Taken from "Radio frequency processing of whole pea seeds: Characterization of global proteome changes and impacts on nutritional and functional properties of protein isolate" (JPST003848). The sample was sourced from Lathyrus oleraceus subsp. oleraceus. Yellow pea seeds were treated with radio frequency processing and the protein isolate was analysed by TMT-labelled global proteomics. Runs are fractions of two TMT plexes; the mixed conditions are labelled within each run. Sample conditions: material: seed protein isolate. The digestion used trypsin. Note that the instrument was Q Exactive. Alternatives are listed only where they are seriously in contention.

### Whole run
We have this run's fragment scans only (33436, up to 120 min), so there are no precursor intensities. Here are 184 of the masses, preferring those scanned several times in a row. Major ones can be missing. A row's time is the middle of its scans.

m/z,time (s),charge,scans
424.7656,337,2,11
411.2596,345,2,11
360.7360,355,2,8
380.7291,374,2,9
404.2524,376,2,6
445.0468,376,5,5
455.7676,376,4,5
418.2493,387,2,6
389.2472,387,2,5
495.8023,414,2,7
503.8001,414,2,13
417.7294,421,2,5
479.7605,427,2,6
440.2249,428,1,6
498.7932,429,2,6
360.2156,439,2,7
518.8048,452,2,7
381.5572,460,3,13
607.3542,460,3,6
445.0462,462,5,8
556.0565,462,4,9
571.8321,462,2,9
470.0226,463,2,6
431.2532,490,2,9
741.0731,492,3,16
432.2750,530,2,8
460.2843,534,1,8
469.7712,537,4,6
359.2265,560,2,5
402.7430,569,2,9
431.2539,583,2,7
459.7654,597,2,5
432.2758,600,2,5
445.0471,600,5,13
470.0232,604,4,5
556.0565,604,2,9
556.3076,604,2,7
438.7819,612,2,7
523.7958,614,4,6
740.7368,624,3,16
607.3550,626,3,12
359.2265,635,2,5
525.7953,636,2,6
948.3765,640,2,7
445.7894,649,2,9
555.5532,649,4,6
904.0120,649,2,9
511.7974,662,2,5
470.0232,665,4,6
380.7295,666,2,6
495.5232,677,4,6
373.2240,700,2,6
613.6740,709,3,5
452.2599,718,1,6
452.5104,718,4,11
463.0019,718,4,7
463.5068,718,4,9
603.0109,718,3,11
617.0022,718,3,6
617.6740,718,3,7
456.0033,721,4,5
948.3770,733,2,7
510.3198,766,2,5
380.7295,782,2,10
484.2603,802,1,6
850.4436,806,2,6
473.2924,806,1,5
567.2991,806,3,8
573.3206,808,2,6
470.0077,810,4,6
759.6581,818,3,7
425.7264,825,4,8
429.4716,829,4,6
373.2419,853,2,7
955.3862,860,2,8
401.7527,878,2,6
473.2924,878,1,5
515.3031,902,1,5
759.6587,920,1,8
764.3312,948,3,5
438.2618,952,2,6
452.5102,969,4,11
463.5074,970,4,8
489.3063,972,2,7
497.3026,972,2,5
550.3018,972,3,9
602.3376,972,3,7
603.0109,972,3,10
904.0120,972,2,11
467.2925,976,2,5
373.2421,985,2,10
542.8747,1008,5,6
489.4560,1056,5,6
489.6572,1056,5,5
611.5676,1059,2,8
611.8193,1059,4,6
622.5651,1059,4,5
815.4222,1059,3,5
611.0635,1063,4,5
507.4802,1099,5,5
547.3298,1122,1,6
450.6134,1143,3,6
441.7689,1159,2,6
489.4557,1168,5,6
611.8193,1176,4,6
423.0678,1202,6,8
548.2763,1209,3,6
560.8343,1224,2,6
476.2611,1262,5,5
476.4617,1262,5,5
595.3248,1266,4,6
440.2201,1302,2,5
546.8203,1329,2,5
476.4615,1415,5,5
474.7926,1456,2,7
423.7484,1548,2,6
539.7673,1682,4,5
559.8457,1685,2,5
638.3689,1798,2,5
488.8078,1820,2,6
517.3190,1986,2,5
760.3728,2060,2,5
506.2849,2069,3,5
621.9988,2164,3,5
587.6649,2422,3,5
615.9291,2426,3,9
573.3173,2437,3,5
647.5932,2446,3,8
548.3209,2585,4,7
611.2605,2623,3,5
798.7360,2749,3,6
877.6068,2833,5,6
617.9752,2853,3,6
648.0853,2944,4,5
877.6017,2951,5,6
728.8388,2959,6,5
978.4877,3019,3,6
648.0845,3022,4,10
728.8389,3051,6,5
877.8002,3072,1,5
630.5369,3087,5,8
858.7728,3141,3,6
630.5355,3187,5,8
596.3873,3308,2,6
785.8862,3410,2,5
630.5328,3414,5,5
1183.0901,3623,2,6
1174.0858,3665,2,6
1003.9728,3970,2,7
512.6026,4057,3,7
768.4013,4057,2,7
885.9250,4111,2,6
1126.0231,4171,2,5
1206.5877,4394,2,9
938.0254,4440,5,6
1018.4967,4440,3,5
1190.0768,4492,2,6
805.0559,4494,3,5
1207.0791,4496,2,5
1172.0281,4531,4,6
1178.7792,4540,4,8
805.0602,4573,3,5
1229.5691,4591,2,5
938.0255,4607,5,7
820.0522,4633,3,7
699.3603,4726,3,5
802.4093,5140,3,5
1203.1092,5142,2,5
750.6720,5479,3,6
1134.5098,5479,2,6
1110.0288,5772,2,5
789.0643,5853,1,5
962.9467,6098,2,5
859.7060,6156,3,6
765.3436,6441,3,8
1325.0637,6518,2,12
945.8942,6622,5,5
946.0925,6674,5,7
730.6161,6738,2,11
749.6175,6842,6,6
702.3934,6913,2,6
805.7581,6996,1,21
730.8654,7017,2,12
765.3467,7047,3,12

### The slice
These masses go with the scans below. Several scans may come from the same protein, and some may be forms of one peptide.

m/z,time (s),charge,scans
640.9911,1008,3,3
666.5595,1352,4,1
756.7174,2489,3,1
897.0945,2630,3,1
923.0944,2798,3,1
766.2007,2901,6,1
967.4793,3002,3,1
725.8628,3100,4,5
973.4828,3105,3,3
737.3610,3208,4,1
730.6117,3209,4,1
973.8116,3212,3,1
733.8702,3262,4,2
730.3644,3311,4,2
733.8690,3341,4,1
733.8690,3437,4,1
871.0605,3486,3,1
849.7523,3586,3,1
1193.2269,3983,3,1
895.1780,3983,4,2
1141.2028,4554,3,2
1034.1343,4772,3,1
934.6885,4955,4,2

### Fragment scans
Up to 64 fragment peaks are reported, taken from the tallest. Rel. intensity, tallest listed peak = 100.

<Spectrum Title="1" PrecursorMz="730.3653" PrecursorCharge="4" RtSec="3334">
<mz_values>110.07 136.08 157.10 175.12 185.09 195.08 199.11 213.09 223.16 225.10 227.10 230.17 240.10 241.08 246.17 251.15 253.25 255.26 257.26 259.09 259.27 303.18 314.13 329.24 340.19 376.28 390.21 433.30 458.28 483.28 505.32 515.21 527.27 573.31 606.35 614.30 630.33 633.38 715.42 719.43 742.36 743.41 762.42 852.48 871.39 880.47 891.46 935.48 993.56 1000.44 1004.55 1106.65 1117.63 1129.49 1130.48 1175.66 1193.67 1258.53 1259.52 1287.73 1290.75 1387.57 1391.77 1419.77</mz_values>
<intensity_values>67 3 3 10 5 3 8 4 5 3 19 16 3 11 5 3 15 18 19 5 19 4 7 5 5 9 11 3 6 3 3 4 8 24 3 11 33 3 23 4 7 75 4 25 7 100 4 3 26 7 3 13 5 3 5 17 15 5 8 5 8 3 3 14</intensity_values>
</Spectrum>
Fragment ions: 110.07 -> imm. H, 157.10 -> int SP-CO, 175.12 -> y1, 185.09 -> int SP, 199.11 -> int PE-CO, 223.16 -> int LH-CO, 225.10 -> int SH, 227.10 -> int PE, 230.17 -> intact tag, 241.08 -> int EE-H2O, 251.15 -> int LH, 259.09 -> int EE, 303.18 -> y2, 314.13 -> int SPE, 329.24 -> b1, 340.19 -> int PEL, 390.21 -> y3, 458.28 -> b2, 527.27 -> y4, 573.31 -> b3, 614.30 -> y5, 630.33 -> b4, 715.42 -> a5, 742.36 -> y6, 743.41 -> b5, 852.48 -> a6, 871.39 -> y7, 880.47 -> b6, 993.56 -> b7, 1000.44 -> y8, 1106.65 -> b8, 1129.49 -> y9, 1175.66 -> b9-H2O, 1193.67 -> b9, 1258.53 -> y10, 1391.77 -> a11, 1419.77 -> b11
Call: [TMT6plex]-VEDGLHIISPELQEEEEQSHSQR
Assignment confidence: 99%

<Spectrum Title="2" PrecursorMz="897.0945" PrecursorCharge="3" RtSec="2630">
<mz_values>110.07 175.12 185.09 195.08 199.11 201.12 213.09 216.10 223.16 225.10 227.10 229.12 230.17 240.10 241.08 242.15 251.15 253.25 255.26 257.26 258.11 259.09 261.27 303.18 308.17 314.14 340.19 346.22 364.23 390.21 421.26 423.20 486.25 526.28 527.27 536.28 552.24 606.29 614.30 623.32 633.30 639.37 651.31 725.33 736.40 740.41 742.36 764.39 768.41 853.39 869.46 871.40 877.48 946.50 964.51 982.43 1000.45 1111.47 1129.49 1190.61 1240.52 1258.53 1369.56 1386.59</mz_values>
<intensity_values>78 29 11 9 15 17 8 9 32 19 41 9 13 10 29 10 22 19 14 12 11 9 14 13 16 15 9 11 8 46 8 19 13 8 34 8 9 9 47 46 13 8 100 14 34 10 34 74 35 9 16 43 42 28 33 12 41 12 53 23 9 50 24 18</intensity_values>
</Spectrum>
Relative to scan 1, the neutral mass is about 229.17 Da lighter. Recurring here: scan 1's y3, y4, y5, y6, y7, y8, y9 and y10. Shifted by that mass: that scan's b2 to 229.12, b6 to 651.31, b7 to 764.39, b8 to 877.48, b9 to 964.51.
Fragment ions: 110.07 -> imm. H, 175.12 -> y1, 185.09 -> int SP, 199.11 -> int PE-CO, 201.12 -> a2, 216.10 -> int QS, 223.16 -> int LH-CO, 225.10 -> int SH, 227.10 -> int PE, 229.12 -> b2, 240.10 -> int QE-H2O, 241.08 -> int EE-H2O, 242.15 -> int LQ, 251.15 -> int LH, 258.11 -> int QE, 259.09 -> int EE, 303.18 -> y2, 308.17 -> int GLH, 314.14 -> int SPE, 340.19 -> int PEL, 364.23 -> int LHI, 390.21 -> y3, 421.26 -> int GLHI, 423.20 -> int DGLH, 527.27 -> y4, 614.30 -> y5, 623.32 -> a6, 633.30 -> b6-H2O, 651.31 -> b6, 725.33 -> y6-NH3, 736.40 -> a7, 742.36 -> y6, 764.39 -> b7, 853.39 -> y7-H2O, 871.40 -> y7, 877.48 -> b8, 946.50 -> b9-H2O, 964.51 -> b9, 982.43 -> y8-H2O, 1000.45 -> y8, 1111.47 -> y9-H2O, 1129.49 -> y9, 1190.61 -> b11, 1240.52 -> y10-H2O, 1258.53 -> y10, 1369.56 -> y11-NH3, 1386.59 -> y11
Call: VEDGLHIISPELQEEEEQSHSQR
Assignment confidence: 99%

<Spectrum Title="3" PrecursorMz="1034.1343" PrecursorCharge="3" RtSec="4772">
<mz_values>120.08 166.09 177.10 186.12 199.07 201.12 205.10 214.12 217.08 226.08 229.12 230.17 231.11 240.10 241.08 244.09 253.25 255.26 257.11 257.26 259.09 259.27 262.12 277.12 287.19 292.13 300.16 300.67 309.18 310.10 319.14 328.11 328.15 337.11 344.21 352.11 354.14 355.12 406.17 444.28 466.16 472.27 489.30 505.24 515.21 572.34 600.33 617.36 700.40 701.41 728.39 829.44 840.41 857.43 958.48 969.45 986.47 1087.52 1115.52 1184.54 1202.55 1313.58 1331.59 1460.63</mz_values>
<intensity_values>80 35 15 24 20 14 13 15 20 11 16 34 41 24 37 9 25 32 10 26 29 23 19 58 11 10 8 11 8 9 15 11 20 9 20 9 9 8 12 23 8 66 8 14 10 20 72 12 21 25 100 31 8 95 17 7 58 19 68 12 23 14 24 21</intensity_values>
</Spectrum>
Fragment ions: 120.08 -> imm. F, 166.09 -> y1, 177.10 -> int GF-CO, 186.12 -> int NV-CO, 199.07 -> int ES-H2O, 201.12 -> int LS, 205.10 -> int GF, 214.12 -> int NV, 217.08 -> int ES, 226.08 -> int NE-H2O, 229.12 -> int VE, 230.17 -> intact tag, 241.08 -> int EE-H2O, 244.09 -> int NE, 259.09 -> int EE, 262.12 -> int FN, 277.12 -> y2-H2O, 287.19 -> b1, 292.13 -> int SGF, 319.14 -> int GFN, 344.21 -> b2, 406.17 -> int SGFN, 444.28 -> a3, 472.27 -> b3, 515.21 -> int QQEE, 572.34 -> a4, 600.33 -> b4, 700.40 -> a5, 728.39 -> b5, 829.44 -> a6, 840.41 -> b6-NH3, 857.43 -> b6, 958.48 -> a7, 969.45 -> b7-NH3, 986.47 -> b7, 1087.52 -> a8, 1115.52 -> b8, 1184.54 -> b9-H2O, 1202.55 -> b9, 1313.58 -> b10-H2O, 1331.59 -> b10, 1460.63 -> b11
Call: [TMT6plex]-GGQQQEEESEEQNEGNSVLSGFNVEF
Assignment confidence: 90%

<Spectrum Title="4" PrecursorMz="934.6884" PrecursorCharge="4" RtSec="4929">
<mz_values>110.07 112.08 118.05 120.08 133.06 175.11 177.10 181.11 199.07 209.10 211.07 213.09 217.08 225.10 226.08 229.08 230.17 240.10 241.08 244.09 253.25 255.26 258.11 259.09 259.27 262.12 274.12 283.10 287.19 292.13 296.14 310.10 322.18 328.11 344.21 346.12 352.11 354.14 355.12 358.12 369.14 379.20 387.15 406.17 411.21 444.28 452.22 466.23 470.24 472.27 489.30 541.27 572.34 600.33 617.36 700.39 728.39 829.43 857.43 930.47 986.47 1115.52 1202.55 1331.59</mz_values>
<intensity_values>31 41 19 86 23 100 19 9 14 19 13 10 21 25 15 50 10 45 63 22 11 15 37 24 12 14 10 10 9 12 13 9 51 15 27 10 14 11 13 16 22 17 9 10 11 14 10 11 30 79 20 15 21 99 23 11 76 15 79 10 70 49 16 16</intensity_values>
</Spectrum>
Against scan 3, the neutral mass is about 635.34 Da heavier. Recurring here: that scan's b3, b4, b5, b6, b7, b8, b9 and b10.
Fragment ions: 110.07 -> imm. H, 120.08 -> imm. F, 133.06 -> y1, 181.11 -> int AH-CO, 199.07 -> int ES-H2O, 209.10 -> int AH, 217.08 -> int ES, 225.10 -> int HS, 226.08 -> int NE-H2O, 230.17 -> intact tag, 240.10 -> int QE-H2O, 241.08 -> int EE-H2O, 244.09 -> int NE, 258.11 -> int QE, 259.09 -> int EE, 262.12 -> int FN, 274.12 -> int SGF-H2O, 287.19 -> b1, 292.13 -> int SGF, 296.14 -> int AHS, 328.11 -> int EES-H2O, 344.21 -> b2, 346.12 -> int EES, 369.14 -> int QEE-H2O, 387.15 -> int QEE, 406.17 -> int SGFN, 444.28 -> a3, 452.22 -> y4-H2O, 470.24 -> y4, 472.27 -> b3, 541.27 -> y5, 572.34 -> a4, 600.33 -> b4, 700.39 -> a5, 728.39 -> b5, 829.43 -> a6, 857.43 -> b6, 930.47 -> y8, 986.47 -> b7, 1115.52 -> b8, 1202.55 -> b9, 1331.59 -> b10
Call: [TMT6plex]-GGQQQEEESEEQNEGNSVLSGFNVEFLAHSLN
Assignment confidence: 90%

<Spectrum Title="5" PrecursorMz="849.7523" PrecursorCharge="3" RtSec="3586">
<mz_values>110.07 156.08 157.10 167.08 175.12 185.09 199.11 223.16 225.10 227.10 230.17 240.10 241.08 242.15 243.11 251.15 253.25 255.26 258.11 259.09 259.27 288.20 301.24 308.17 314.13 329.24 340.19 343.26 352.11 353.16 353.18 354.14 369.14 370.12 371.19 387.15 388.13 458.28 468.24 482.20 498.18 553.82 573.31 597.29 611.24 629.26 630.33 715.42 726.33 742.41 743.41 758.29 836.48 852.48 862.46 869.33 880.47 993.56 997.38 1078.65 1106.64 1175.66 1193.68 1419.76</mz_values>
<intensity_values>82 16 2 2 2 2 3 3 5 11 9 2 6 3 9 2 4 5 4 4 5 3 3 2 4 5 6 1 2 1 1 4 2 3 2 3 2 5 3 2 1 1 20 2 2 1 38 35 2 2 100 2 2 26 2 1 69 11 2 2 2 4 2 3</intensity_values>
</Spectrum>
Against scan 1, the neutral mass is about 371.20 Da lighter. Shared peaks include scan 1's b3, b4, b5, b6, b7, b8, b9 and b11. Moved by the same mass: scan 1's y4 to 156.08 (y1 here), y5 to 243.11 (y2 here), y8 to 629.26 (y5 here), y9 to 758.29 (y6 here).
Fragment ions: 110.07 -> imm. H, 156.08 -> y1, 157.10 -> int SP-CO, 167.08 -> int SP-H2O, 185.09 -> int SP, 199.11 -> int PE-CO, 223.16 -> int LH-CO, 225.10 -> y2-H2O, 227.10 -> int PE, 230.17 -> intact tag, 240.10 -> int QE-H2O, 241.08 -> int EE-H2O, 242.15 -> int LQ, 243.11 -> y2, 251.15 -> int LH, 258.11 -> int QE, 259.09 -> int EE, 301.24 -> a1, 308.17 -> int GLH, 314.13 -> int SPE, 329.24 -> b1, 340.19 -> int PEL, 353.16 -> y3-H2O, 353.18 -> int ELQ-H2O, 354.14 -> y3-NH3, 369.14 -> int QEE-H2O, 370.12 -> int EEE-H2O, 371.19 -> int ELQ, 387.15 -> int QEE, 388.13 -> int EEE, 458.28 -> b2, 468.24 -> int PELQ, 482.20 -> y4-H2O, 553.82 -> b8++, 573.31 -> b3, 597.29 -> int PELQE, 611.24 -> y5-H2O, 629.26 -> y5, 630.33 -> b4, 715.42 -> a5, 726.33 -> int PELQEE, 743.41 -> b5, 758.29 -> y6, 852.48 -> a6, 862.46 -> b6-H2O, 869.33 -> y7-H2O, 880.47 -> b6, 993.56 -> b7, 997.38 -> y8-H2O, 1078.65 -> a8, 1106.64 -> b8, 1175.66 -> b9-H2O, 1193.68 -> b9, 1419.76 -> b11
Call: [TMT6plex]-VEDGLHIISPELQEEEEQSH
Assignment confidence: 99%

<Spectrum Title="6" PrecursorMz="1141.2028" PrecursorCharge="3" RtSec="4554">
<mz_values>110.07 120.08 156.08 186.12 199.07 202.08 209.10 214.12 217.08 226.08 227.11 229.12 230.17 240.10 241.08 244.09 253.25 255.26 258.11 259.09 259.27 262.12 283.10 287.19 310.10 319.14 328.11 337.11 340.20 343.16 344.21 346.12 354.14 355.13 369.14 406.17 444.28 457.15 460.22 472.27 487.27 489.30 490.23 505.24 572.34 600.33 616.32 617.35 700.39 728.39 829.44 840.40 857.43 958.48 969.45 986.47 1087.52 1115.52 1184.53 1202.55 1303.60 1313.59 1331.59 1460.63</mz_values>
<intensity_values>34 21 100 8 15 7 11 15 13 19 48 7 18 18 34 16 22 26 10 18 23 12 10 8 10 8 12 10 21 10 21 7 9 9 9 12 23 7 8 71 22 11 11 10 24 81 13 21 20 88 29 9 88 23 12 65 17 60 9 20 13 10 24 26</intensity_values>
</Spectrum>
Relative to scan 4, the neutral mass is about 314.14 Da lighter. Recurring here: that scan's b3, b4, b5, b6, b7, b8, b9 and b10. Moved by the same mass: scan 4's y8 to 616.32 (y5 here).
Fragment ions: 110.07 -> imm. H, 120.08 -> imm. F, 156.08 -> y1, 186.12 -> int NV-CO, 199.07 -> int ES-H2O, 202.08 -> int NS, 209.10 -> y2-H2O, 214.12 -> int NV, 217.08 -> int ES, 226.08 -> int NE-H2O, 227.11 -> y2, 229.12 -> int VE, 230.17 -> intact tag, 240.10 -> int QE-H2O, 241.08 -> int EE-H2O, 244.09 -> int NE, 258.11 -> int QE, 259.09 -> int EE, 262.12 -> int FN, 287.19 -> b1, 319.14 -> int GFN, 328.11 -> int EES-H2O, 340.20 -> y3, 343.16 -> int NVE, 344.21 -> b2, 346.12 -> int EES, 406.17 -> int SGFN, 444.28 -> a3, 472.27 -> b3, 487.27 -> y4, 490.23 -> int FNVE, 572.34 -> a4, 600.33 -> b4, 616.32 -> y5, 700.39 -> a5, 728.39 -> b5, 829.44 -> a6, 840.40 -> b6-NH3, 857.43 -> b6, 958.48 -> y8-H2O, 969.45 -> b7-NH3, 986.47 -> b7, 1087.52 -> a8, 1115.52 -> b8, 1184.53 -> b9-H2O, 1202.55 -> b9, 1303.60 -> a10, 1313.59 -> b10-H2O, 1331.59 -> b10, 1460.63 -> b11
Call: [TMT6plex]-GGQQQEEESEEQNEGNSVLSGFNVEFLAH
Assignment confidence: 90%

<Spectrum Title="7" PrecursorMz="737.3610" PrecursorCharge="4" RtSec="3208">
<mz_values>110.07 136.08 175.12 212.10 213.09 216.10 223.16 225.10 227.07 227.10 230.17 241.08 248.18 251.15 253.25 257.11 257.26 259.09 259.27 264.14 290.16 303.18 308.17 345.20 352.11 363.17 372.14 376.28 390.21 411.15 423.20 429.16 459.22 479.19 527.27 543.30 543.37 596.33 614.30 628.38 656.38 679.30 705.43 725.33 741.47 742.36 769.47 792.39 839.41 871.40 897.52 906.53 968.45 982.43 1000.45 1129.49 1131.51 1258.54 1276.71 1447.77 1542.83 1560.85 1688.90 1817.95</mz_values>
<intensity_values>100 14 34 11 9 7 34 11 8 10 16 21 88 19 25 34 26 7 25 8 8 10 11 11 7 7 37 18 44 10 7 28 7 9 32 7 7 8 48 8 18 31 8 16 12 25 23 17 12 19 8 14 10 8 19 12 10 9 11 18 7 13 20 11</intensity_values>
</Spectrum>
Relative to scan 1, this peptide measures about 27.98 Da heavier. Recurring here: scan 1's y3, y4, y5, y6, y7, y8, y9 and y10. Moved by the same mass: that scan's b11 to 1447.77.
Fragment ions: 110.07 -> imm. H, 175.12 -> y1, 230.17 -> intact tag, 264.14 -> y4++, 303.18 -> y2, 308.17 -> int GLH, 363.17 -> y6-NH3++, 390.21 -> y3, 423.20 -> int DGLH, 527.27 -> y4, 614.30 -> y5, 725.33 -> y6-NH3, 742.36 -> y6, 871.40 -> y7, 982.43 -> y8-H2O, 1000.45 -> y8, 1129.49 -> y9, 1258.54 -> y10, 1447.77 -> b11, 1542.83 -> b12-H2O, 1560.85 -> b12, 1688.90 -> b13, 1817.95 -> b14
Call: [TMT6plex]-VEDGLHIIS[Formyl]PELQEEEEQSHSQR
Assignment confidence: 75%

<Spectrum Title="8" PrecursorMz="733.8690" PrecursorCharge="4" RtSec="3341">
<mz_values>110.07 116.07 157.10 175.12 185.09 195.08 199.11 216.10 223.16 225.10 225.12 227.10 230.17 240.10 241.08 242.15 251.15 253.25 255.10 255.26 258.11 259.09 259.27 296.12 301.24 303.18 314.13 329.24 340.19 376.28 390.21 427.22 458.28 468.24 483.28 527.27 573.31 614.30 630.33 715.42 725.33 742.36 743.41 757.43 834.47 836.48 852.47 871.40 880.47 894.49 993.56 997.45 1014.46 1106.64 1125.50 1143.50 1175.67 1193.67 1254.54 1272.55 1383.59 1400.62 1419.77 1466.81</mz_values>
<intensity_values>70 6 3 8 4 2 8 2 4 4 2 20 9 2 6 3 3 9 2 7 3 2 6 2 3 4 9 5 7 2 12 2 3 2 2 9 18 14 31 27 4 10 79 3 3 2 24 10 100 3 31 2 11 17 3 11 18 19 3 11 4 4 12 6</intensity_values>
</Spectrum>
Compared with scan 1, the neutral mass is about 14.01 Da heavier. Shared peaks include that scan's b11, y1, y2, y3, y4, y5, y6 and y7. Moved by the same mass: that scan's y8 to 1014.46, y9 to 1143.50, y10 to 1272.55.
Fragment ions: 110.07 -> imm. H, 157.10 -> int SP-CO, 175.12 -> y1, 185.09 -> int SP, 199.11 -> int PE-CO, 216.10 -> int QS, 223.16 -> int LH-CO, 225.10 -> int SH, 227.10 -> int PE, 230.17 -> intact tag, 240.10 -> int QE-H2O, 241.08 -> int EE-H2O, 242.15 -> int LQ, 251.15 -> int LH, 258.11 -> int QE, 259.09 -> int EE, 296.12 -> int SPE-H2O, 301.24 -> a1, 303.18 -> y2, 314.13 -> int SPE, 329.24 -> b1, 340.19 -> int PEL, 390.21 -> y3, 427.22 -> int ISPE, 458.28 -> b2, 468.24 -> int PELQ, 527.27 -> y4, 573.31 -> b3, 614.30 -> y5, 630.33 -> b4, 715.42 -> a5, 725.33 -> y6-NH3, 742.36 -> y6, 743.41 -> b5, 852.47 -> a6, 871.40 -> y7, 880.47 -> b6, 993.56 -> b7, 1014.46 -> y8, 1106.64 -> b8, 1125.50 -> y9-H2O, 1143.50 -> y9, 1175.67 -> b9-H2O, 1193.67 -> b9, 1254.54 -> y10-H2O, 1272.55 -> y10, 1383.59 -> y11-NH3, 1419.77 -> b11
Call: [TMT6plex]-VEDGLHIISPELQEEE[Methyl]EQSHSQR
Assignment confidence: 85%

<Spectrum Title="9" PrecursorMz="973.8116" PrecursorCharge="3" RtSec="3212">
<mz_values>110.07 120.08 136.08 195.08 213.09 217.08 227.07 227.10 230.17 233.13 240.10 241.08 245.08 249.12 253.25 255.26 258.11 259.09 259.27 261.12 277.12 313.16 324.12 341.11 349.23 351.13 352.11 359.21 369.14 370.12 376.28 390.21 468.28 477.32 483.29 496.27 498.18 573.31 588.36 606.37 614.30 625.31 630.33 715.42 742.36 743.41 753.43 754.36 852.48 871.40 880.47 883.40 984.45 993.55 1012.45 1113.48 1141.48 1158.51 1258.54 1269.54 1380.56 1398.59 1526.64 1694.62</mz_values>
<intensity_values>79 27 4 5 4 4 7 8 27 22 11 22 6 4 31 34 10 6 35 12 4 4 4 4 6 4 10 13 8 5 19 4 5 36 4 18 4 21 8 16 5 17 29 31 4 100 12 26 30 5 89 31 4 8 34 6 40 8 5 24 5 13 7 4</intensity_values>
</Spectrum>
Fragment ions: none made
Call: unidentified

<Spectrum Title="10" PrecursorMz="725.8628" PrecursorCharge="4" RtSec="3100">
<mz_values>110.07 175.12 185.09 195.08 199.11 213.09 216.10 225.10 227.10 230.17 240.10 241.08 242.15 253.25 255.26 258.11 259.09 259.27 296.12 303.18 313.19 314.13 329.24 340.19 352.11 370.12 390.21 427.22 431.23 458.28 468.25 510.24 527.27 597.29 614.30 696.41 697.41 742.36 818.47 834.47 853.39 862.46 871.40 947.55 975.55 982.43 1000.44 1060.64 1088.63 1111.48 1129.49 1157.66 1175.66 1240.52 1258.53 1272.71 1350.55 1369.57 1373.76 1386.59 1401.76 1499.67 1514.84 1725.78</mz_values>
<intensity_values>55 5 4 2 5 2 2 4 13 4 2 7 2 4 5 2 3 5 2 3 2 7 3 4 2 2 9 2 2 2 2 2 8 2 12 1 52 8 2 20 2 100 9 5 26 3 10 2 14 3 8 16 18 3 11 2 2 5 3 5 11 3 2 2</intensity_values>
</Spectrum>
Compared with scan 1, the neutral mass is about 18.01 Da lighter. Shared peaks include that scan's y3, y4, y5, y6, y7, y8, y9 and y10. Moved by the same mass: that scan's b6 to 862.46, b7 to 975.55, b8 to 1088.63, b9 to 1175.66, b11 to 1401.76.
Fragment ions: 110.07 -> imm. H, 175.12 -> y1, 185.09 -> int SP, 199.11 -> int PE-CO, 216.10 -> int QS, 225.10 -> int SH, 227.10 -> int PE, 230.17 -> intact tag, 240.10 -> int QE-H2O, 241.08 -> int EE-H2O, 242.15 -> int LQ, 258.11 -> int QE, 259.09 -> int EE, 296.12 -> int SPE-H2O, 303.18 -> y2, 314.13 -> int SPE, 329.24 -> b1, 340.19 -> int PEL, 390.21 -> y3, 427.22 -> int ISPE, 458.28 -> b2, 468.25 -> int PELQ, 510.24 -> y4-NH3, 527.27 -> y4, 597.29 -> int PELQE, 614.30 -> y5, 742.36 -> y6, 834.47 -> a6, 853.39 -> y7-H2O, 862.46 -> b6, 871.40 -> y7, 947.55 -> a7, 975.55 -> b7, 982.43 -> y8-H2O, 1000.44 -> y8, 1060.64 -> a8, 1088.63 -> b8, 1111.48 -> y9-H2O, 1129.49 -> y9, 1157.66 -> b9-H2O, 1175.66 -> b9, 1240.52 -> y10-H2O, 1258.53 -> y10, 1272.71 -> b10, 1369.57 -> y11-NH3, 1373.76 -> a11, 1386.59 -> y11, 1401.76 -> b11, 1499.67 -> y12, 1514.84 -> b12, 1725.78 -> y14
Call: [TMT6plex]-VED[Dehydrated]GLHIISPELQEEEEQSHSQR
Assignment confidence: 85%

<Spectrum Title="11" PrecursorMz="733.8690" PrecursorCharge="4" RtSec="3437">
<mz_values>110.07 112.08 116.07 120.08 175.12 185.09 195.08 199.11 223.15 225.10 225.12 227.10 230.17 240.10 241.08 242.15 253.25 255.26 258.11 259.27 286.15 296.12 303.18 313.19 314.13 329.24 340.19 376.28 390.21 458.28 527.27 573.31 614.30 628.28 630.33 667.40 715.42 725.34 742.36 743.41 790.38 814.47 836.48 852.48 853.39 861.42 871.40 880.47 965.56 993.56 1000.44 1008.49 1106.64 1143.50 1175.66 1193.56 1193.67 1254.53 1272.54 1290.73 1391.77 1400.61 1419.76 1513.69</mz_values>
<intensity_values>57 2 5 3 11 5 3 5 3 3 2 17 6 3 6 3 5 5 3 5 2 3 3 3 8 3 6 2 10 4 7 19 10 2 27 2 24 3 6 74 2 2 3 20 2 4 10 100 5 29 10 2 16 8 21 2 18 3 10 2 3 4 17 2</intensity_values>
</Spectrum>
The same precursor as scan 8, but 2 min later. A modification may sit on another residue here, which would move the fragments between the two sites. The peaks in common include that scan's y2, y3, y4, y5, y6, y7, y9 and y10.
Fragment ions: 110.07 -> imm. H, 175.12 -> y1, 185.09 -> int SP, 199.11 -> int PE-CO, 225.10 -> int SH, 227.10 -> int PE, 230.17 -> intact tag, 240.10 -> int QE-H2O, 242.15 -> int LQ, 258.11 -> int QE, 286.15 -> y2-NH3, 296.12 -> int SPE-H2O, 303.18 -> y2, 314.13 -> int SPE, 329.24 -> b1, 340.19 -> int PEL, 390.21 -> y3, 458.28 -> b2, 527.27 -> y4, 573.31 -> b3, 614.30 -> y5, 630.33 -> b4, 715.42 -> a5, 725.34 -> y6-NH3, 742.36 -> y6, 743.41 -> b5, 852.48 -> a6, 853.39 -> y7-H2O, 871.40 -> y7, 880.47 -> b6, 965.56 -> a7, 993.56 -> b7, 1000.44 -> y8, 1106.64 -> b8, 1143.50 -> y9, 1175.66 -> b9-H2O, 1193.67 -> b9, 1254.53 -> y10-H2O, 1272.54 -> y10, 1290.73 -> b10, 1391.77 -> a11, 1400.61 -> y11, 1419.76 -> b11, 1513.69 -> y12
Call: [TMT6plex]-VEDGLHIISPELQEE[Methyl]EEQSHSQR
Assignment confidence: 85%

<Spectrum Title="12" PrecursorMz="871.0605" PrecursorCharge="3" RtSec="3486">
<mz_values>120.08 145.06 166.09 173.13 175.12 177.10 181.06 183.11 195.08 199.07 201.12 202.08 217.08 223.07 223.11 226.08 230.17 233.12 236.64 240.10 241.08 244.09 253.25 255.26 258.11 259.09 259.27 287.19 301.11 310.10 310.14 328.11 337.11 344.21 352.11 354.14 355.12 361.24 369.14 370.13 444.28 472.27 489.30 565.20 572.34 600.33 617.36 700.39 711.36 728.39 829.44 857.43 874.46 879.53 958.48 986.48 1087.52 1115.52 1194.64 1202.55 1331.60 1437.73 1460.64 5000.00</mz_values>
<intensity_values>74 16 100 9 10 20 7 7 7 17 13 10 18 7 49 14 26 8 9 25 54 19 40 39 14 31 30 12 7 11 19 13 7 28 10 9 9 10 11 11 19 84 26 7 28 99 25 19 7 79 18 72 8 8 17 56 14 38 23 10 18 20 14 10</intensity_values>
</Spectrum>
Compared with scan 3, the neutral mass is about 489.22 Da lighter. Recurring here: scan 3's b5, b6, b7, b8, b9, b10, b11 and y1.
Fragment ions: 120.08 -> imm. F, 145.06 -> int SG, 166.09 -> y1, 173.13 -> int LS-CO, 183.11 -> int LS-H2O, 199.07 -> int ES-H2O, 201.12 -> int LS, 202.08 -> int NS, 217.08 -> int ES, 223.11 -> y2, 226.08 -> int NE-H2O, 230.17 -> intact tag, 240.10 -> int QE-H2O, 241.08 -> int EE-H2O, 244.09 -> int NE, 258.11 -> int QE, 259.09 -> int EE, 287.19 -> b1, 301.11 -> int NEG, 310.14 -> y3, 344.21 -> b2, 444.28 -> a3, 472.27 -> b3, 572.34 -> a4, 600.33 -> b4, 700.39 -> a5, 711.36 -> b5-NH3, 728.39 -> b5, 829.44 -> a6, 857.43 -> b6, 958.48 -> a7, 986.48 -> b7, 1087.52 -> a8, 1115.52 -> b8, 1202.55 -> b9, 1331.60 -> b10, 1460.64 -> b11
Call: [TMT6plex]-GGQQQEEESEEQNEGNSVLSGF
Assignment confidence: 99%

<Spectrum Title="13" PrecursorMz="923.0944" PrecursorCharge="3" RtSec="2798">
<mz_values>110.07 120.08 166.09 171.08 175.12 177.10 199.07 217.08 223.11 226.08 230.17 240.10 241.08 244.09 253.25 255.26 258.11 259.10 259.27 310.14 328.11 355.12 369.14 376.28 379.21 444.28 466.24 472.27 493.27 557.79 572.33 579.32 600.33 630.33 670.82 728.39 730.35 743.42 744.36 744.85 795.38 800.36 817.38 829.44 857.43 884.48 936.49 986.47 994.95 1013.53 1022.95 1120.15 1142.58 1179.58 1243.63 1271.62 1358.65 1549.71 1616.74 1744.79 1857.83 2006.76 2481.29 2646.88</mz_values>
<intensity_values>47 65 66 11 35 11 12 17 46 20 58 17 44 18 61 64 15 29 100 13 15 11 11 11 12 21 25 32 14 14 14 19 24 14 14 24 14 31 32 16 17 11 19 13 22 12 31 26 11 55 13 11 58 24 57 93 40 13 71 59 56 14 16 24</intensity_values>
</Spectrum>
Compared with scan 12, the neutral mass is about 156.10 Da heavier. Shared peaks include scan 12's y1, y2 and y3. Shifted by that mass: that scan's b5 to 884.48 (b6 here), b6 to 1013.53 (b7 here), b7 to 1142.58 (b8 here), b8 to 1271.62 (b9 here), b9 to 1358.65 (b10 here).
Fragment ions: 120.08 -> imm. F, 166.09 -> y1, 223.11 -> y2, 230.17 -> intact tag, 310.14 -> y3, 670.82 -> b10-H2O++, 744.36 -> b11++, 800.36 -> b12-NH3++, 884.48 -> b6, 1013.53 -> b7, 1022.95 -> b16++, 1142.58 -> b8, 1271.62 -> b9, 1358.65 -> b10, 1616.74 -> b12, 1744.79 -> b13
Call: [TMT6plex]-RGGQQQEEESEEQNEGNSVLSGF
Assignment confidence: 99%

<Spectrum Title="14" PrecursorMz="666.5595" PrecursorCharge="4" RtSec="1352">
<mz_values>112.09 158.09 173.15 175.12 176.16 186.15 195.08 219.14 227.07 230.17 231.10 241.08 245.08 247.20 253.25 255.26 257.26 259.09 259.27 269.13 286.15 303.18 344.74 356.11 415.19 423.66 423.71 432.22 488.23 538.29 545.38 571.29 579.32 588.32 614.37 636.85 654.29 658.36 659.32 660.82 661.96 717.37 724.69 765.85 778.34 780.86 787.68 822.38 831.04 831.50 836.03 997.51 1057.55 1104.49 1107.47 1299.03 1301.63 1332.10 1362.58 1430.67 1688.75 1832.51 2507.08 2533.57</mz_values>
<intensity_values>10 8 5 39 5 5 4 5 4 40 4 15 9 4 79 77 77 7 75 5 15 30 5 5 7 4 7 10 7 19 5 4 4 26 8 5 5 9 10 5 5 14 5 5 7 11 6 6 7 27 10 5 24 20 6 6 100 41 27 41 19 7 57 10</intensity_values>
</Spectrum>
Fragment ions: 112.09 -> imm. R-NH3, 158.09 -> y1-NH3, 175.12 -> y1, 227.07 -> int ED[Dehydrated], 230.17 -> intact tag, 231.10 -> int EE-CO, 241.08 -> int EE-H2O, 245.08 -> int ED, 259.09 -> int EE, 286.15 -> y2-NH3, 303.18 -> y2, 356.11 -> int ED[Dehydrated]E, 415.19 -> y3-NH3, 423.71 -> y6++, 432.22 -> y3, 488.23 -> y7++, 538.29 -> b5++, 571.29 -> y4-NH3, 588.32 -> y4, 717.37 -> y5, 787.68 -> b15+++, 831.50 -> b3, 1057.55 -> b5-H2O, 1104.49 -> y8, 1301.63 -> b7, 1332.10 -> prec++, 1362.58 -> y10, 1430.67 -> b8, 1688.75 -> b10
Call: [TMT6plex]-K[TMT6plex]EDEDED[Dehydrated]EEEEEEREQR
Assignment confidence: 55%
Also possible: [TMT6plex]-K[TMT6plex]EDEDE[Dehydrated]DEEEEEEREQR - 20%; [TMT6plex]-K[TMT6plex]EDED[Dehydrated]EDEEEEEEREQR - 10%
Too few site-determining ions to place the modification firmly.

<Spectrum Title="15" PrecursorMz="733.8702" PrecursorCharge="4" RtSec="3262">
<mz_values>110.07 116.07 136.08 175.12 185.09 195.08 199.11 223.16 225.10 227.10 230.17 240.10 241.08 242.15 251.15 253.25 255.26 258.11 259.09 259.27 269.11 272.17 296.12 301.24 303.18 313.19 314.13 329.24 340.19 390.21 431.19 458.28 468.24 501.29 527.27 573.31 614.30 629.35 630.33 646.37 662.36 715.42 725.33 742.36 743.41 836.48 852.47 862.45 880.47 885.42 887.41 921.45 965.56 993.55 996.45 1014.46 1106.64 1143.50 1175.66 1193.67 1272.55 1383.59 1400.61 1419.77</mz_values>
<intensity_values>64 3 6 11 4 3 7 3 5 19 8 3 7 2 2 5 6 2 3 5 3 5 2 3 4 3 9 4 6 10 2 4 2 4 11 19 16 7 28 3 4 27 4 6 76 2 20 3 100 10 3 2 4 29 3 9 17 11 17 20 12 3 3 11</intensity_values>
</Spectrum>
Same precursor as scan 8. A modification may sit on another residue here, which would move the fragments between the two sites. Recurring here: scan 8's y2, y3, y4, y5, y6, y8, y9 and y10.
Fragment ions: 110.07 -> imm. H, 175.12 -> y1, 185.09 -> int SP, 199.11 -> int PE-CO, 223.16 -> int LH-CO, 225.10 -> int SH, 227.10 -> int PE, 230.17 -> intact tag, 240.10 -> int QE-H2O, 241.08 -> int EE-H2O, 242.15 -> int LQ, 251.15 -> int LH, 258.11 -> int QE, 259.09 -> int EE, 296.12 -> int SPE-H2O, 301.24 -> a1, 303.18 -> y2, 314.13 -> int SPE, 329.24 -> b1, 340.19 -> int PEL, 390.21 -> y3, 458.28 -> b2, 468.24 -> int PELQ, 527.27 -> y4, 573.31 -> b3, 614.30 -> y5, 630.33 -> b4, 715.42 -> a5, 725.33 -> y6-NH3, 742.36 -> y6, 743.41 -> b5, 852.47 -> a6, 880.47 -> b6, 885.42 -> y7, 965.56 -> a7, 993.55 -> b7, 996.45 -> y8-H2O, 1014.46 -> y8, 1106.64 -> b8, 1143.50 -> y9, 1175.66 -> b9-H2O, 1193.67 -> b9, 1272.55 -> y10, 1383.59 -> y11-NH3, 1400.61 -> y11, 1419.77 -> b11
Call: [TMT6plex]-VEDGLHIISPELQEEEE[Methyl]QSHSQR
Assignment confidence: 85%

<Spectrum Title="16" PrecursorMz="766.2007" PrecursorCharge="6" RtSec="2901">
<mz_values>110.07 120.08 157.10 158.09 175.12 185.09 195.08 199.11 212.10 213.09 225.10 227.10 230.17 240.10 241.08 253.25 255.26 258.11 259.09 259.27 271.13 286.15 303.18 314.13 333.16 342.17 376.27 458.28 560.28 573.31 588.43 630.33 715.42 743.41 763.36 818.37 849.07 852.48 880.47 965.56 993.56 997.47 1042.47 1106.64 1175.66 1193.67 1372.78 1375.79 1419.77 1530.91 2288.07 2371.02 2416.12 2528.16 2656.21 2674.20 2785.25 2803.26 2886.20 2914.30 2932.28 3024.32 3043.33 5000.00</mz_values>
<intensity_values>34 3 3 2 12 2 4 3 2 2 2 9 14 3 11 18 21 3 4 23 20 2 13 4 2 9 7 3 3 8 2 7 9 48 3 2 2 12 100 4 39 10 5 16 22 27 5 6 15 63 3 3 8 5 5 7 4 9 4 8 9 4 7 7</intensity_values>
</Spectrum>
Fragment ions: 110.07 -> imm. H, 158.09 -> y1-NH3, 175.12 -> y1, 185.09 -> int SP, 199.11 -> int PE-CO, 227.10 -> int PE, 230.17 -> intact tag, 240.10 -> int QE-H2O, 241.08 -> int EE-H2O, 258.11 -> int QE, 259.09 -> int EE, 286.15 -> y2-NH3, 303.18 -> y2, 314.13 -> int SPE, 458.28 -> b2, 560.28 -> y4, 573.31 -> b3, 630.33 -> b4, 715.42 -> a5, 743.41 -> b5, 763.36 -> y16+++, 818.37 -> y6, 849.07 -> y18+++, 852.48 -> a6, 880.47 -> b6, 965.56 -> a7, 993.56 -> b7, 1106.64 -> b8, 1175.66 -> b9-H2O, 1193.67 -> b9, 1419.77 -> b11, 2288.07 -> y16, 2416.12 -> y17, 2528.16 -> y18-NH3, 2656.21 -> y19-H2O, 2674.20 -> y19, 2785.25 -> y20-H2O, 2803.26 -> y20, 2914.30 -> y21-H2O, 2932.28 -> y21, 3043.33 -> y22-NH3
Call: [TMT6plex]-VEDGLHIISPELQEEEEQSHSQ[Deamidated]RK[TMT6plex]EEEEEEQEQR
Assignment confidence: 45%
Also possible: [TMT6plex]-VEDGLHIISPELQEEEEQSHSQR[Deamidated]K[TMT6plex]EEEEEEQEQR - 20%; [TMT6plex]-VEDGLHIISPELQEEEEQ[Deamidated]SHSQRK[TMT6plex]EEEEEEQEQR - 10%
Too few site-determining ions to place the modification firmly.

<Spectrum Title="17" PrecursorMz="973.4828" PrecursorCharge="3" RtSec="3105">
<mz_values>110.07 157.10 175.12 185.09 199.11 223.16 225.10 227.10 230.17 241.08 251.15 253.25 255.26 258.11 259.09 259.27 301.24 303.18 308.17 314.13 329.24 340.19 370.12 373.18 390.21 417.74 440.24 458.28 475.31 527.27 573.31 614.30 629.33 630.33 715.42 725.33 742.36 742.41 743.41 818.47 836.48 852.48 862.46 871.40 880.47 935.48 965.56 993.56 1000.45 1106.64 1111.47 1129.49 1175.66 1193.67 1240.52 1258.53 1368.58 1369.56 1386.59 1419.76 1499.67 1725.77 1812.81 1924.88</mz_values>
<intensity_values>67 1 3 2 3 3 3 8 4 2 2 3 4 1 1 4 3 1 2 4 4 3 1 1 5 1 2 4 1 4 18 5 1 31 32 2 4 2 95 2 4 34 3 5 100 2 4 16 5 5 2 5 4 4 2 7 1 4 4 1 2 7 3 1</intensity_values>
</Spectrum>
The same neutral mass as scan 1, in a different charge state, but 4 min earlier. The peaks in common include scan 1's y3, y4, y5, y6, y7, y8, y9 and y10.
Fragment ions: 110.07 -> imm. H, 157.10 -> int SP-CO, 175.12 -> y1, 185.09 -> int SP, 199.11 -> int PE-CO, 223.16 -> int LH-CO, 225.10 -> int SH, 227.10 -> int PE, 230.17 -> intact tag, 241.08 -> int EE-H2O, 251.15 -> int LH, 258.11 -> int QE, 259.09 -> int EE, 301.24 -> a1, 303.18 -> y2, 308.17 -> int GLH, 314.13 -> int SPE, 329.24 -> b1, 340.19 -> int PEL, 373.18 -> y3-NH3, 390.21 -> y3, 458.28 -> b2, 527.27 -> y4, 573.31 -> b3, 614.30 -> y5, 630.33 -> b4, 715.42 -> a5, 725.33 -> y6-NH3, 742.36 -> y6, 743.41 -> b5, 852.48 -> a6, 862.46 -> b6-H2O, 871.40 -> y7, 880.47 -> b6, 965.56 -> a7, 993.56 -> b7, 1000.45 -> y8, 1106.64 -> b8, 1111.47 -> y9-H2O, 1129.49 -> y9, 1175.66 -> b9-H2O, 1193.67 -> b9, 1240.52 -> y10-H2O, 1258.53 -> y10, 1368.58 -> y11-H2O, 1369.56 -> y11-NH3, 1386.59 -> y11, 1419.76 -> b11, 1499.67 -> y12, 1725.77 -> y14, 1812.81 -> y15
Call: [TMT6plex]-VEDGLHIISPELQEEEEQSHSQR
Assignment confidence: 99%

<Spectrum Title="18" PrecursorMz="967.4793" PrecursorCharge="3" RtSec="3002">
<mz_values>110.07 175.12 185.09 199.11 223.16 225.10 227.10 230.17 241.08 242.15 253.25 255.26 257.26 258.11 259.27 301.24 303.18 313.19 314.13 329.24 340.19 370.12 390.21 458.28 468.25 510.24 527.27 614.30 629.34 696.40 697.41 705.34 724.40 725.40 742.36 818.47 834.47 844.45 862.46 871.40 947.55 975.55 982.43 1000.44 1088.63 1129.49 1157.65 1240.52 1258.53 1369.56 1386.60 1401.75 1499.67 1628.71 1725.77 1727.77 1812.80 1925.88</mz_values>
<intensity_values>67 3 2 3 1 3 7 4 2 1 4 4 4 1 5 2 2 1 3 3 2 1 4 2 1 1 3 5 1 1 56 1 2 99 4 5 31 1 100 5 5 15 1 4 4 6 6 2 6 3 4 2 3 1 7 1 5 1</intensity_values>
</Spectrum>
Same neutral mass as scan 10, in a different charge state, but 2 min earlier. Recurring here: that scan's y6, y7, y8, y9, y10, y11, y12 and y14.
Fragment ions: 110.07 -> imm. H, 175.12 -> y1, 185.09 -> int SP, 199.11 -> int PE-CO, 225.10 -> int SH, 227.10 -> int PE, 230.17 -> intact tag, 242.15 -> int LQ, 258.11 -> int QE, 301.24 -> a1, 303.18 -> y2, 314.13 -> int SPE, 329.24 -> b1, 340.19 -> int PEL, 390.21 -> y3, 458.28 -> b2, 468.25 -> int PELQ, 510.24 -> y4-NH3, 527.27 -> y4, 614.30 -> y5, 697.41 -> a5, 725.40 -> b5, 742.36 -> y6, 834.47 -> a6, 844.45 -> b6-H2O, 862.46 -> b6, 871.40 -> y7, 947.55 -> a7, 975.55 -> b7, 982.43 -> y8-H2O, 1000.44 -> y8, 1088.63 -> b8, 1129.49 -> y9, 1157.65 -> b9-H2O, 1240.52 -> y10-H2O, 1258.53 -> y10, 1369.56 -> y11-NH3, 1386.60 -> y11, 1401.75 -> b11, 1499.67 -> y12, 1628.71 -> y13, 1725.77 -> y14, 1812.80 -> y15, 1925.88 -> y16
Call: [TMT6plex]-VED[Dehydrated]GLHIISPELQEEEEQSHSQR
Assignment confidence: 85%

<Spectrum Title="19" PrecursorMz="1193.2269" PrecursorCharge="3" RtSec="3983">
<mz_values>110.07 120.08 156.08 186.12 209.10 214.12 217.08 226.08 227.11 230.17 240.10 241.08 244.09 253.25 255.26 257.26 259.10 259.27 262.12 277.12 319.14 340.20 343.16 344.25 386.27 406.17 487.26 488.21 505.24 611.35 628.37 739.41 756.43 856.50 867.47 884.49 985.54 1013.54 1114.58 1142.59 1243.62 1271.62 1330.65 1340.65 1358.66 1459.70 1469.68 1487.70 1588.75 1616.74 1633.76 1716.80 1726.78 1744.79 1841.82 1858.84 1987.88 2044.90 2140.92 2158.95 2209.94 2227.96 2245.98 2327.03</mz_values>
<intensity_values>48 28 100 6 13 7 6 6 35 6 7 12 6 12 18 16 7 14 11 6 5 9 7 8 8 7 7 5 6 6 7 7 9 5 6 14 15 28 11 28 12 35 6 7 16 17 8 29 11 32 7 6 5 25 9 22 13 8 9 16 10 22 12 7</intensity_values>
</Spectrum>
Against scan 6, this peptide measures about 156.07 Da heavier. Shared peaks include that scan's y1, y2, y3 and y4. Shifted by that mass: that scan's b8 to 1271.62 (b9 here), b9 to 1358.66 (b10 here), b11 to 1616.74 (b12 here).
Fragment ions: 110.07 -> imm. H, 120.08 -> imm. F, 156.08 -> y1, 186.12 -> int NV-CO, 209.10 -> y2-H2O, 214.12 -> int NV, 217.08 -> int ES, 226.08 -> int NE-H2O, 227.11 -> y2, 230.17 -> intact tag, 244.09 -> int NE, 262.12 -> int FN, 277.12 -> int EF, 319.14 -> int GFN, 340.20 -> y3, 343.16 -> int NVE, 386.27 -> b1, 406.17 -> int SGFN, 487.26 -> y4, 611.35 -> b4-NH3, 628.37 -> b4, 739.41 -> b5-NH3, 756.43 -> b5, 856.50 -> a6, 867.47 -> b6-NH3, 884.49 -> b6, 985.54 -> a7, 1013.54 -> b7, 1114.58 -> a8, 1142.59 -> b8, 1243.62 -> a9, 1271.62 -> b9, 1330.65 -> a10, 1358.66 -> b10, 1459.70 -> a11, 1469.68 -> b11-H2O, 1487.70 -> b11, 1588.75 -> a12, 1616.74 -> b12, 1716.80 -> a13, 1726.78 -> b13-H2O, 1744.79 -> b13, 1841.82 -> b14-NH3, 1858.84 -> b14, 1987.88 -> b15, 2044.90 -> b16, 2140.92 -> b17-H2O, 2158.95 -> b17, 2227.96 -> b18-H2O, 2245.98 -> b18, 2327.03 -> b19-H2O
Call: [TMT6plex]-RGGQQQEEESEEQNEGNSVLSGFNVEFLAH
Assignment confidence: 99%

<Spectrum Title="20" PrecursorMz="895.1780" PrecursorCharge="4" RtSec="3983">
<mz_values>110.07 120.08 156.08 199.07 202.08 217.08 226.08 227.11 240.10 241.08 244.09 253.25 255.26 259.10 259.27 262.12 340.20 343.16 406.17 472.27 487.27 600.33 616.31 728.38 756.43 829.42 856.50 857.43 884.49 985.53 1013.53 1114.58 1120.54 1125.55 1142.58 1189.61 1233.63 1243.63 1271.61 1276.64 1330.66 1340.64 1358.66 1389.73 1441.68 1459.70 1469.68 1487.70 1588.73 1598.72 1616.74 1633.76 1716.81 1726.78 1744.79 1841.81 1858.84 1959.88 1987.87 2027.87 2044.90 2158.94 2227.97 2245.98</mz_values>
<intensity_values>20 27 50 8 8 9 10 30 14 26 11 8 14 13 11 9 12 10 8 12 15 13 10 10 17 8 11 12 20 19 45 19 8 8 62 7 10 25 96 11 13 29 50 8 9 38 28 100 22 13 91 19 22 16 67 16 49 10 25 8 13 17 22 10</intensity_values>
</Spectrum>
The same neutral mass as scan 19, in a different charge state and at about the same time. Recurring here: that scan's b15, b16, b17, b18, y1, y2, y3 and y4.
Fragment ions: 110.07 -> imm. H, 120.08 -> imm. F, 156.08 -> y1, 199.07 -> int ES-H2O, 202.08 -> int NS, 217.08 -> int ES, 226.08 -> int NE-H2O, 227.11 -> y2, 244.09 -> int NE, 262.12 -> int FN, 340.20 -> y3, 343.16 -> int NVE, 406.17 -> int SGFN, 487.27 -> y4, 616.31 -> y5, 756.43 -> b5, 829.42 -> y7, 856.50 -> a6, 884.49 -> b6, 1013.53 -> b7, 1114.58 -> a8, 1120.54 -> y10, 1125.55 -> b8-NH3, 1142.58 -> b8, 1233.63 -> y11, 1243.63 -> a9, 1271.61 -> b9, 1330.66 -> a10, 1340.64 -> b10-H2O, 1358.66 -> b10, 1459.70 -> a11, 1469.68 -> b11-H2O, 1487.70 -> b11, 1588.73 -> a12, 1598.72 -> b12-H2O, 1616.74 -> b12, 1716.81 -> a13, 1726.78 -> b13-H2O, 1744.79 -> b13, 1841.81 -> b14-NH3, 1858.84 -> b14, 1959.88 -> a15, 1987.87 -> b15, 2027.87 -> b16-NH3, 2044.90 -> b16, 2158.94 -> b17, 2227.97 -> b18-H2O, 2245.98 -> b18
Call: [TMT6plex]-RGGQQQEEESEEQNEGNSVLSGFNVEFLAH
Assignment confidence: 90%

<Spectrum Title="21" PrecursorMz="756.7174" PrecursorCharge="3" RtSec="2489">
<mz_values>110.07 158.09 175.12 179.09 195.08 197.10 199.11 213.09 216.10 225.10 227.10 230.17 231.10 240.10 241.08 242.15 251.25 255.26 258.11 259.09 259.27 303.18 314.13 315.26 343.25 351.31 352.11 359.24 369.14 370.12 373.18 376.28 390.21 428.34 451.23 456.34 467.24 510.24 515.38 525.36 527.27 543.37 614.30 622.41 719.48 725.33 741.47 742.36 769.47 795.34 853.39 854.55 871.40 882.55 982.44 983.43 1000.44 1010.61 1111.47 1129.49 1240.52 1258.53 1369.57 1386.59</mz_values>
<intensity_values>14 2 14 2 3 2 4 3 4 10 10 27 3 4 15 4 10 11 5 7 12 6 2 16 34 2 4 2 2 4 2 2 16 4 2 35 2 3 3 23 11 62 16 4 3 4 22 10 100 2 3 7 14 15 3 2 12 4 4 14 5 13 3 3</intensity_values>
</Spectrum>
Compared with scan 2, the neutral mass is about 421.13 Da lighter. Shared peaks include that scan's y4, y5, y6, y7, y8, y9, y10 and y11. Moved by the same mass: that scan's b7 to 343.25 (b1 here), b8 to 456.34 (b2 here), b9 to 543.37 (b3 here), b11 to 769.47 (b5 here).
Fragment ions: 110.07 -> imm. H, 158.09 -> y1-NH3, 175.12 -> y1, 197.10 -> int SH-CO, 199.11 -> int PE-CO, 216.10 -> int QS, 225.10 -> int SH, 227.10 -> int PE, 230.17 -> intact tag, 231.10 -> int EE-CO, 240.10 -> int QE-H2O, 241.08 -> int EE-H2O, 242.15 -> int LQ, 258.11 -> int QE, 259.09 -> int EE, 303.18 -> y2, 314.13 -> int SPE, 315.26 -> a1, 343.25 -> b1, 373.18 -> y3-NH3, 390.21 -> y3, 428.34 -> a2, 456.34 -> b2, 510.24 -> y4-NH3, 515.38 -> a3, 525.36 -> b3-H2O, 527.27 -> y4, 543.37 -> b3, 614.30 -> y5, 622.41 -> b4-H2O, 725.33 -> y6-NH3, 741.47 -> a5, 742.36 -> y6, 769.47 -> b5, 853.39 -> y7-H2O, 854.55 -> a6, 871.40 -> y7, 882.55 -> b6, 982.44 -> y8-H2O, 983.43 -> y8-NH3, 1000.44 -> y8, 1010.61 -> b7, 1111.47 -> y9-H2O, 1129.49 -> y9, 1240.52 -> y10-H2O, 1258.53 -> y10, 1369.57 -> y11-NH3, 1386.59 -> y11
Call: [TMT6plex]-IISPELQEEEEQSHSQR
Assignment confidence: 99%

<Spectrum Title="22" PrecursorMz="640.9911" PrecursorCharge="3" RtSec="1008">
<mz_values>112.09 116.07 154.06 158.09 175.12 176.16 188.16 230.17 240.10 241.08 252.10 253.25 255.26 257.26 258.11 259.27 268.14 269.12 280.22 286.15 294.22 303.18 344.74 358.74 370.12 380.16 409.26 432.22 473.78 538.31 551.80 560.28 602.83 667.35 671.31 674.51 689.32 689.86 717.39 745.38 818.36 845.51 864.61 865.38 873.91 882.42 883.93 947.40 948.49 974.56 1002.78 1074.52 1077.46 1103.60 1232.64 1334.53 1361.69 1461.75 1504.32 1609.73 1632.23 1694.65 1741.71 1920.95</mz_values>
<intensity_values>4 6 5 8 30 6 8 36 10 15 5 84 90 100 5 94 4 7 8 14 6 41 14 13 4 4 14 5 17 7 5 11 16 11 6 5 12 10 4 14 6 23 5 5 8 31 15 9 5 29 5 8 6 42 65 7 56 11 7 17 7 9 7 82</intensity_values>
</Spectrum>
Fragment ions: 112.09 -> imm. R-NH3, 158.09 -> y1-NH3, 175.12 -> y1, 230.17 -> intact tag, 286.15 -> y2-NH3, 294.22 -> b1++, 303.18 -> y2, 358.74 -> b2++, 432.22 -> y3, 560.28 -> y4, 671.31 -> y5-H2O, 689.32 -> y5, 745.38 -> b8++, 818.36 -> y6, 845.51 -> b3, 947.40 -> y7, 974.56 -> b4, 1103.60 -> b5, 1232.64 -> b6, 1334.53 -> y10, 1361.69 -> b7, 1920.95 -> prec
Call: [TMT6plex]-K[TMT6plex]EEEEEEQEQR
Assignment confidence: 99%

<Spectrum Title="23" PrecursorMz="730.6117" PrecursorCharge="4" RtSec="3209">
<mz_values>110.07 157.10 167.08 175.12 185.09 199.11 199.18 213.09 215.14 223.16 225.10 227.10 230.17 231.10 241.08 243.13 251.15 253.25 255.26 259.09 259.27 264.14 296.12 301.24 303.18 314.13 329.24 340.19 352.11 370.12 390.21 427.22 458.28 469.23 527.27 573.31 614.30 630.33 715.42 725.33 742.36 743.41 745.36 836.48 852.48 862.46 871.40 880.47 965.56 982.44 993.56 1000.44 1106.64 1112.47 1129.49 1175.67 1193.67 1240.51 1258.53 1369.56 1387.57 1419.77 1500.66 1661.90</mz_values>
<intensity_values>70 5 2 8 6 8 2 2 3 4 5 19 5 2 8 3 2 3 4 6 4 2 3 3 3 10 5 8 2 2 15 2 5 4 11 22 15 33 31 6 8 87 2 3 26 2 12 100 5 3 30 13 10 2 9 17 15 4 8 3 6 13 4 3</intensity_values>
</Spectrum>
Relative to scan 1, this peptide measures about 0.99 Da heavier. Recurring here: scan 1's y3, y4, y5, y6, y7, y8, y9 and y10.
Fragment ions: 110.07 -> imm. H, 157.10 -> int SP-CO, 167.08 -> int SP-H2O, 175.12 -> y1, 185.09 -> int SP, 199.11 -> int PE-CO, 215.14 -> int EL-CO, 223.16 -> int LH-CO, 225.10 -> int SH, 227.10 -> int PE, 230.17 -> intact tag, 231.10 -> int Q[Deamidated]E-CO, 241.08 -> int Q[Deamidated]E-H2O, 243.13 -> int EL, 251.15 -> int LH, 259.09 -> int Q[Deamidated]E, 264.14 -> y4++, 296.12 -> int SPE-H2O, 301.24 -> a1, 303.18 -> y2, 314.13 -> int SPE, 329.24 -> b1, 340.19 -> int PEL, 390.21 -> y3, 427.22 -> int ISPE, 458.28 -> b2, 469.23 -> int PELQ[Deamidated], 527.27 -> y4, 573.31 -> b3, 614.30 -> y5, 630.33 -> b4, 715.42 -> a5, 725.33 -> y6-NH3, 742.36 -> y6, 743.41 -> b5, 852.48 -> a6, 862.46 -> b6-H2O, 871.40 -> y7, 880.47 -> b6, 965.56 -> a7, 982.44 -> y8-H2O, 993.56 -> b7, 1000.44 -> y8, 1106.64 -> b8, 1112.47 -> y9-NH3, 1129.49 -> y9, 1175.67 -> b9-H2O, 1193.67 -> b9, 1240.51 -> y10-H2O, 1258.53 -> y10, 1369.56 -> y11-H2O, 1387.57 -> y11, 1419.77 -> b11, 1500.66 -> y12, 1661.90 -> b13
Call: [TMT6plex]-VEDGLHIISPELQ[Deamidated]EEEEQSHSQR
Assignment confidence: 99%

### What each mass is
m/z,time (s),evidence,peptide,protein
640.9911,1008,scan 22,[TMT6plex]-K[TMT6plex]EEEEEEQEQR,Cupin type-1 domain-containing protein (A0A9D4W9W0)
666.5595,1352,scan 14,[TMT6plex]-K[TMT6plex]EDEDED[Dehydrated]EEEEEEREQR (site uncertain),Cupin type-1 domain-containing protein (A0A9D4W9W0)
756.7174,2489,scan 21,[TMT6plex]-IISPELQEEEEQSHSQR,Cupin type-1 domain-containing protein (A0A9D4W9W0)
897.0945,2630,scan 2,VEDGLHIISPELQEEEEQSHSQR,Cupin type-1 domain-containing protein (A0A9D4W9W0)
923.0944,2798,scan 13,[TMT6plex]-RGGQQQEEESEEQNEGNSVLSGF,Cupin type-1 domain-containing protein (A0A9D4W9W0)
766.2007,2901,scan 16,[TMT6plex]-VEDGLHIISPELQEEEEQSHSQ[Deamidated]RK[TMT6plex]EEEEEEQEQR (only a guess),"Cupin type-1 domain-containing protein (A0A9D4W9W0), if the peptide is right"
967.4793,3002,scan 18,[TMT6plex]-VED[Dehydrated]GLHIISPELQEEEEQSHSQR,Cupin type-1 domain-containing protein (A0A9D4W9W0)
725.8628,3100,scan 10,[TMT6plex]-VED[Dehydrated]GLHIISPELQEEEEQSHSQR,Cupin type-1 domain-containing protein (A0A9D4W9W0)
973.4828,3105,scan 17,[TMT6plex]-VEDGLHIISPELQEEEEQSHSQR,Cupin type-1 domain-containing protein (A0A9D4W9W0)
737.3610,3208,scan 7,[TMT6plex]-VEDGLHIIS[Formyl]PELQEEEEQSHSQR (uncertain),"Cupin type-1 domain-containing protein (A0A9D4W9W0), if the peptide is right"
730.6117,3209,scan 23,[TMT6plex]-VEDGLHIISPELQ[Deamidated]EEEEQSHSQR,Cupin type-1 domain-containing protein (A0A9D4W9W0)
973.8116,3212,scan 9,unknown,-
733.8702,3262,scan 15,[TMT6plex]-VEDGLHIISPELQEEEE[Methyl]QSHSQR,Cupin type-1 domain-containing protein (A0A9D4W9W0)
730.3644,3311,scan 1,[TMT6plex]-VEDGLHIISPELQEEEEQSHSQR,Cupin type-1 domain-containing protein (A0A9D4W9W0)
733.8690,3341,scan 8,[TMT6plex]-VEDGLHIISPELQEEE[Methyl]EQSHSQR,Cupin type-1 domain-containing protein (A0A9D4W9W0)
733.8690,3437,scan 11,[TMT6plex]-VEDGLHIISPELQEE[Methyl]EEQSHSQR,Cupin type-1 domain-containing protein (A0A9D4W9W0)
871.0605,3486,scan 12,[TMT6plex]-GGQQQEEESEEQNEGNSVLSGF,Cupin type-1 domain-containing protein (A0A9D4W9W0)
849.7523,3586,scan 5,[TMT6plex]-VEDGLHIISPELQEEEEQSH,Cupin type-1 domain-containing protein (A0A9D4W9W0)
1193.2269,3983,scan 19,[TMT6plex]-RGGQQQEEESEEQNEGNSVLSGFNVEFLAH,Cupin type-1 domain-containing protein (A0A9D4W9W0)
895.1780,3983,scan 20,[TMT6plex]-RGGQQQEEESEEQNEGNSVLSGFNVEFLAH,Cupin type-1 domain-containing protein (A0A9D4W9W0)
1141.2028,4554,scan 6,[TMT6plex]-GGQQQEEESEEQNEGNSVLSGFNVEFLAH,Cupin type-1 domain-containing protein (A0A9D4W9W0)
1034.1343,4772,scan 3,[TMT6plex]-GGQQQEEESEEQNEGNSVLSGFNVEF,Cupin type-1 domain-containing protein (A0A9D4W9W0)
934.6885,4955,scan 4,[TMT6plex]-GGQQQEEESEEQNEGNSVLSGFNVEFLAHSLN,Cupin type-1 domain-containing protein (A0A9D4W9W0)

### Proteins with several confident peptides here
- Scans 1, 2, 3, 4, 5, 6, 8, 10, 11, 12, 13, 14, 15, 17, 18, 19, 20, 21, 22 and 23: 11 peptides of Cupin type-1 domain-containing protein (KIW84_063801, A0A9D4W9W0). These scans cover residues 214-246, 268-301 and 308-324 of its 566 residues. Scans 7 and 16 may belong here too.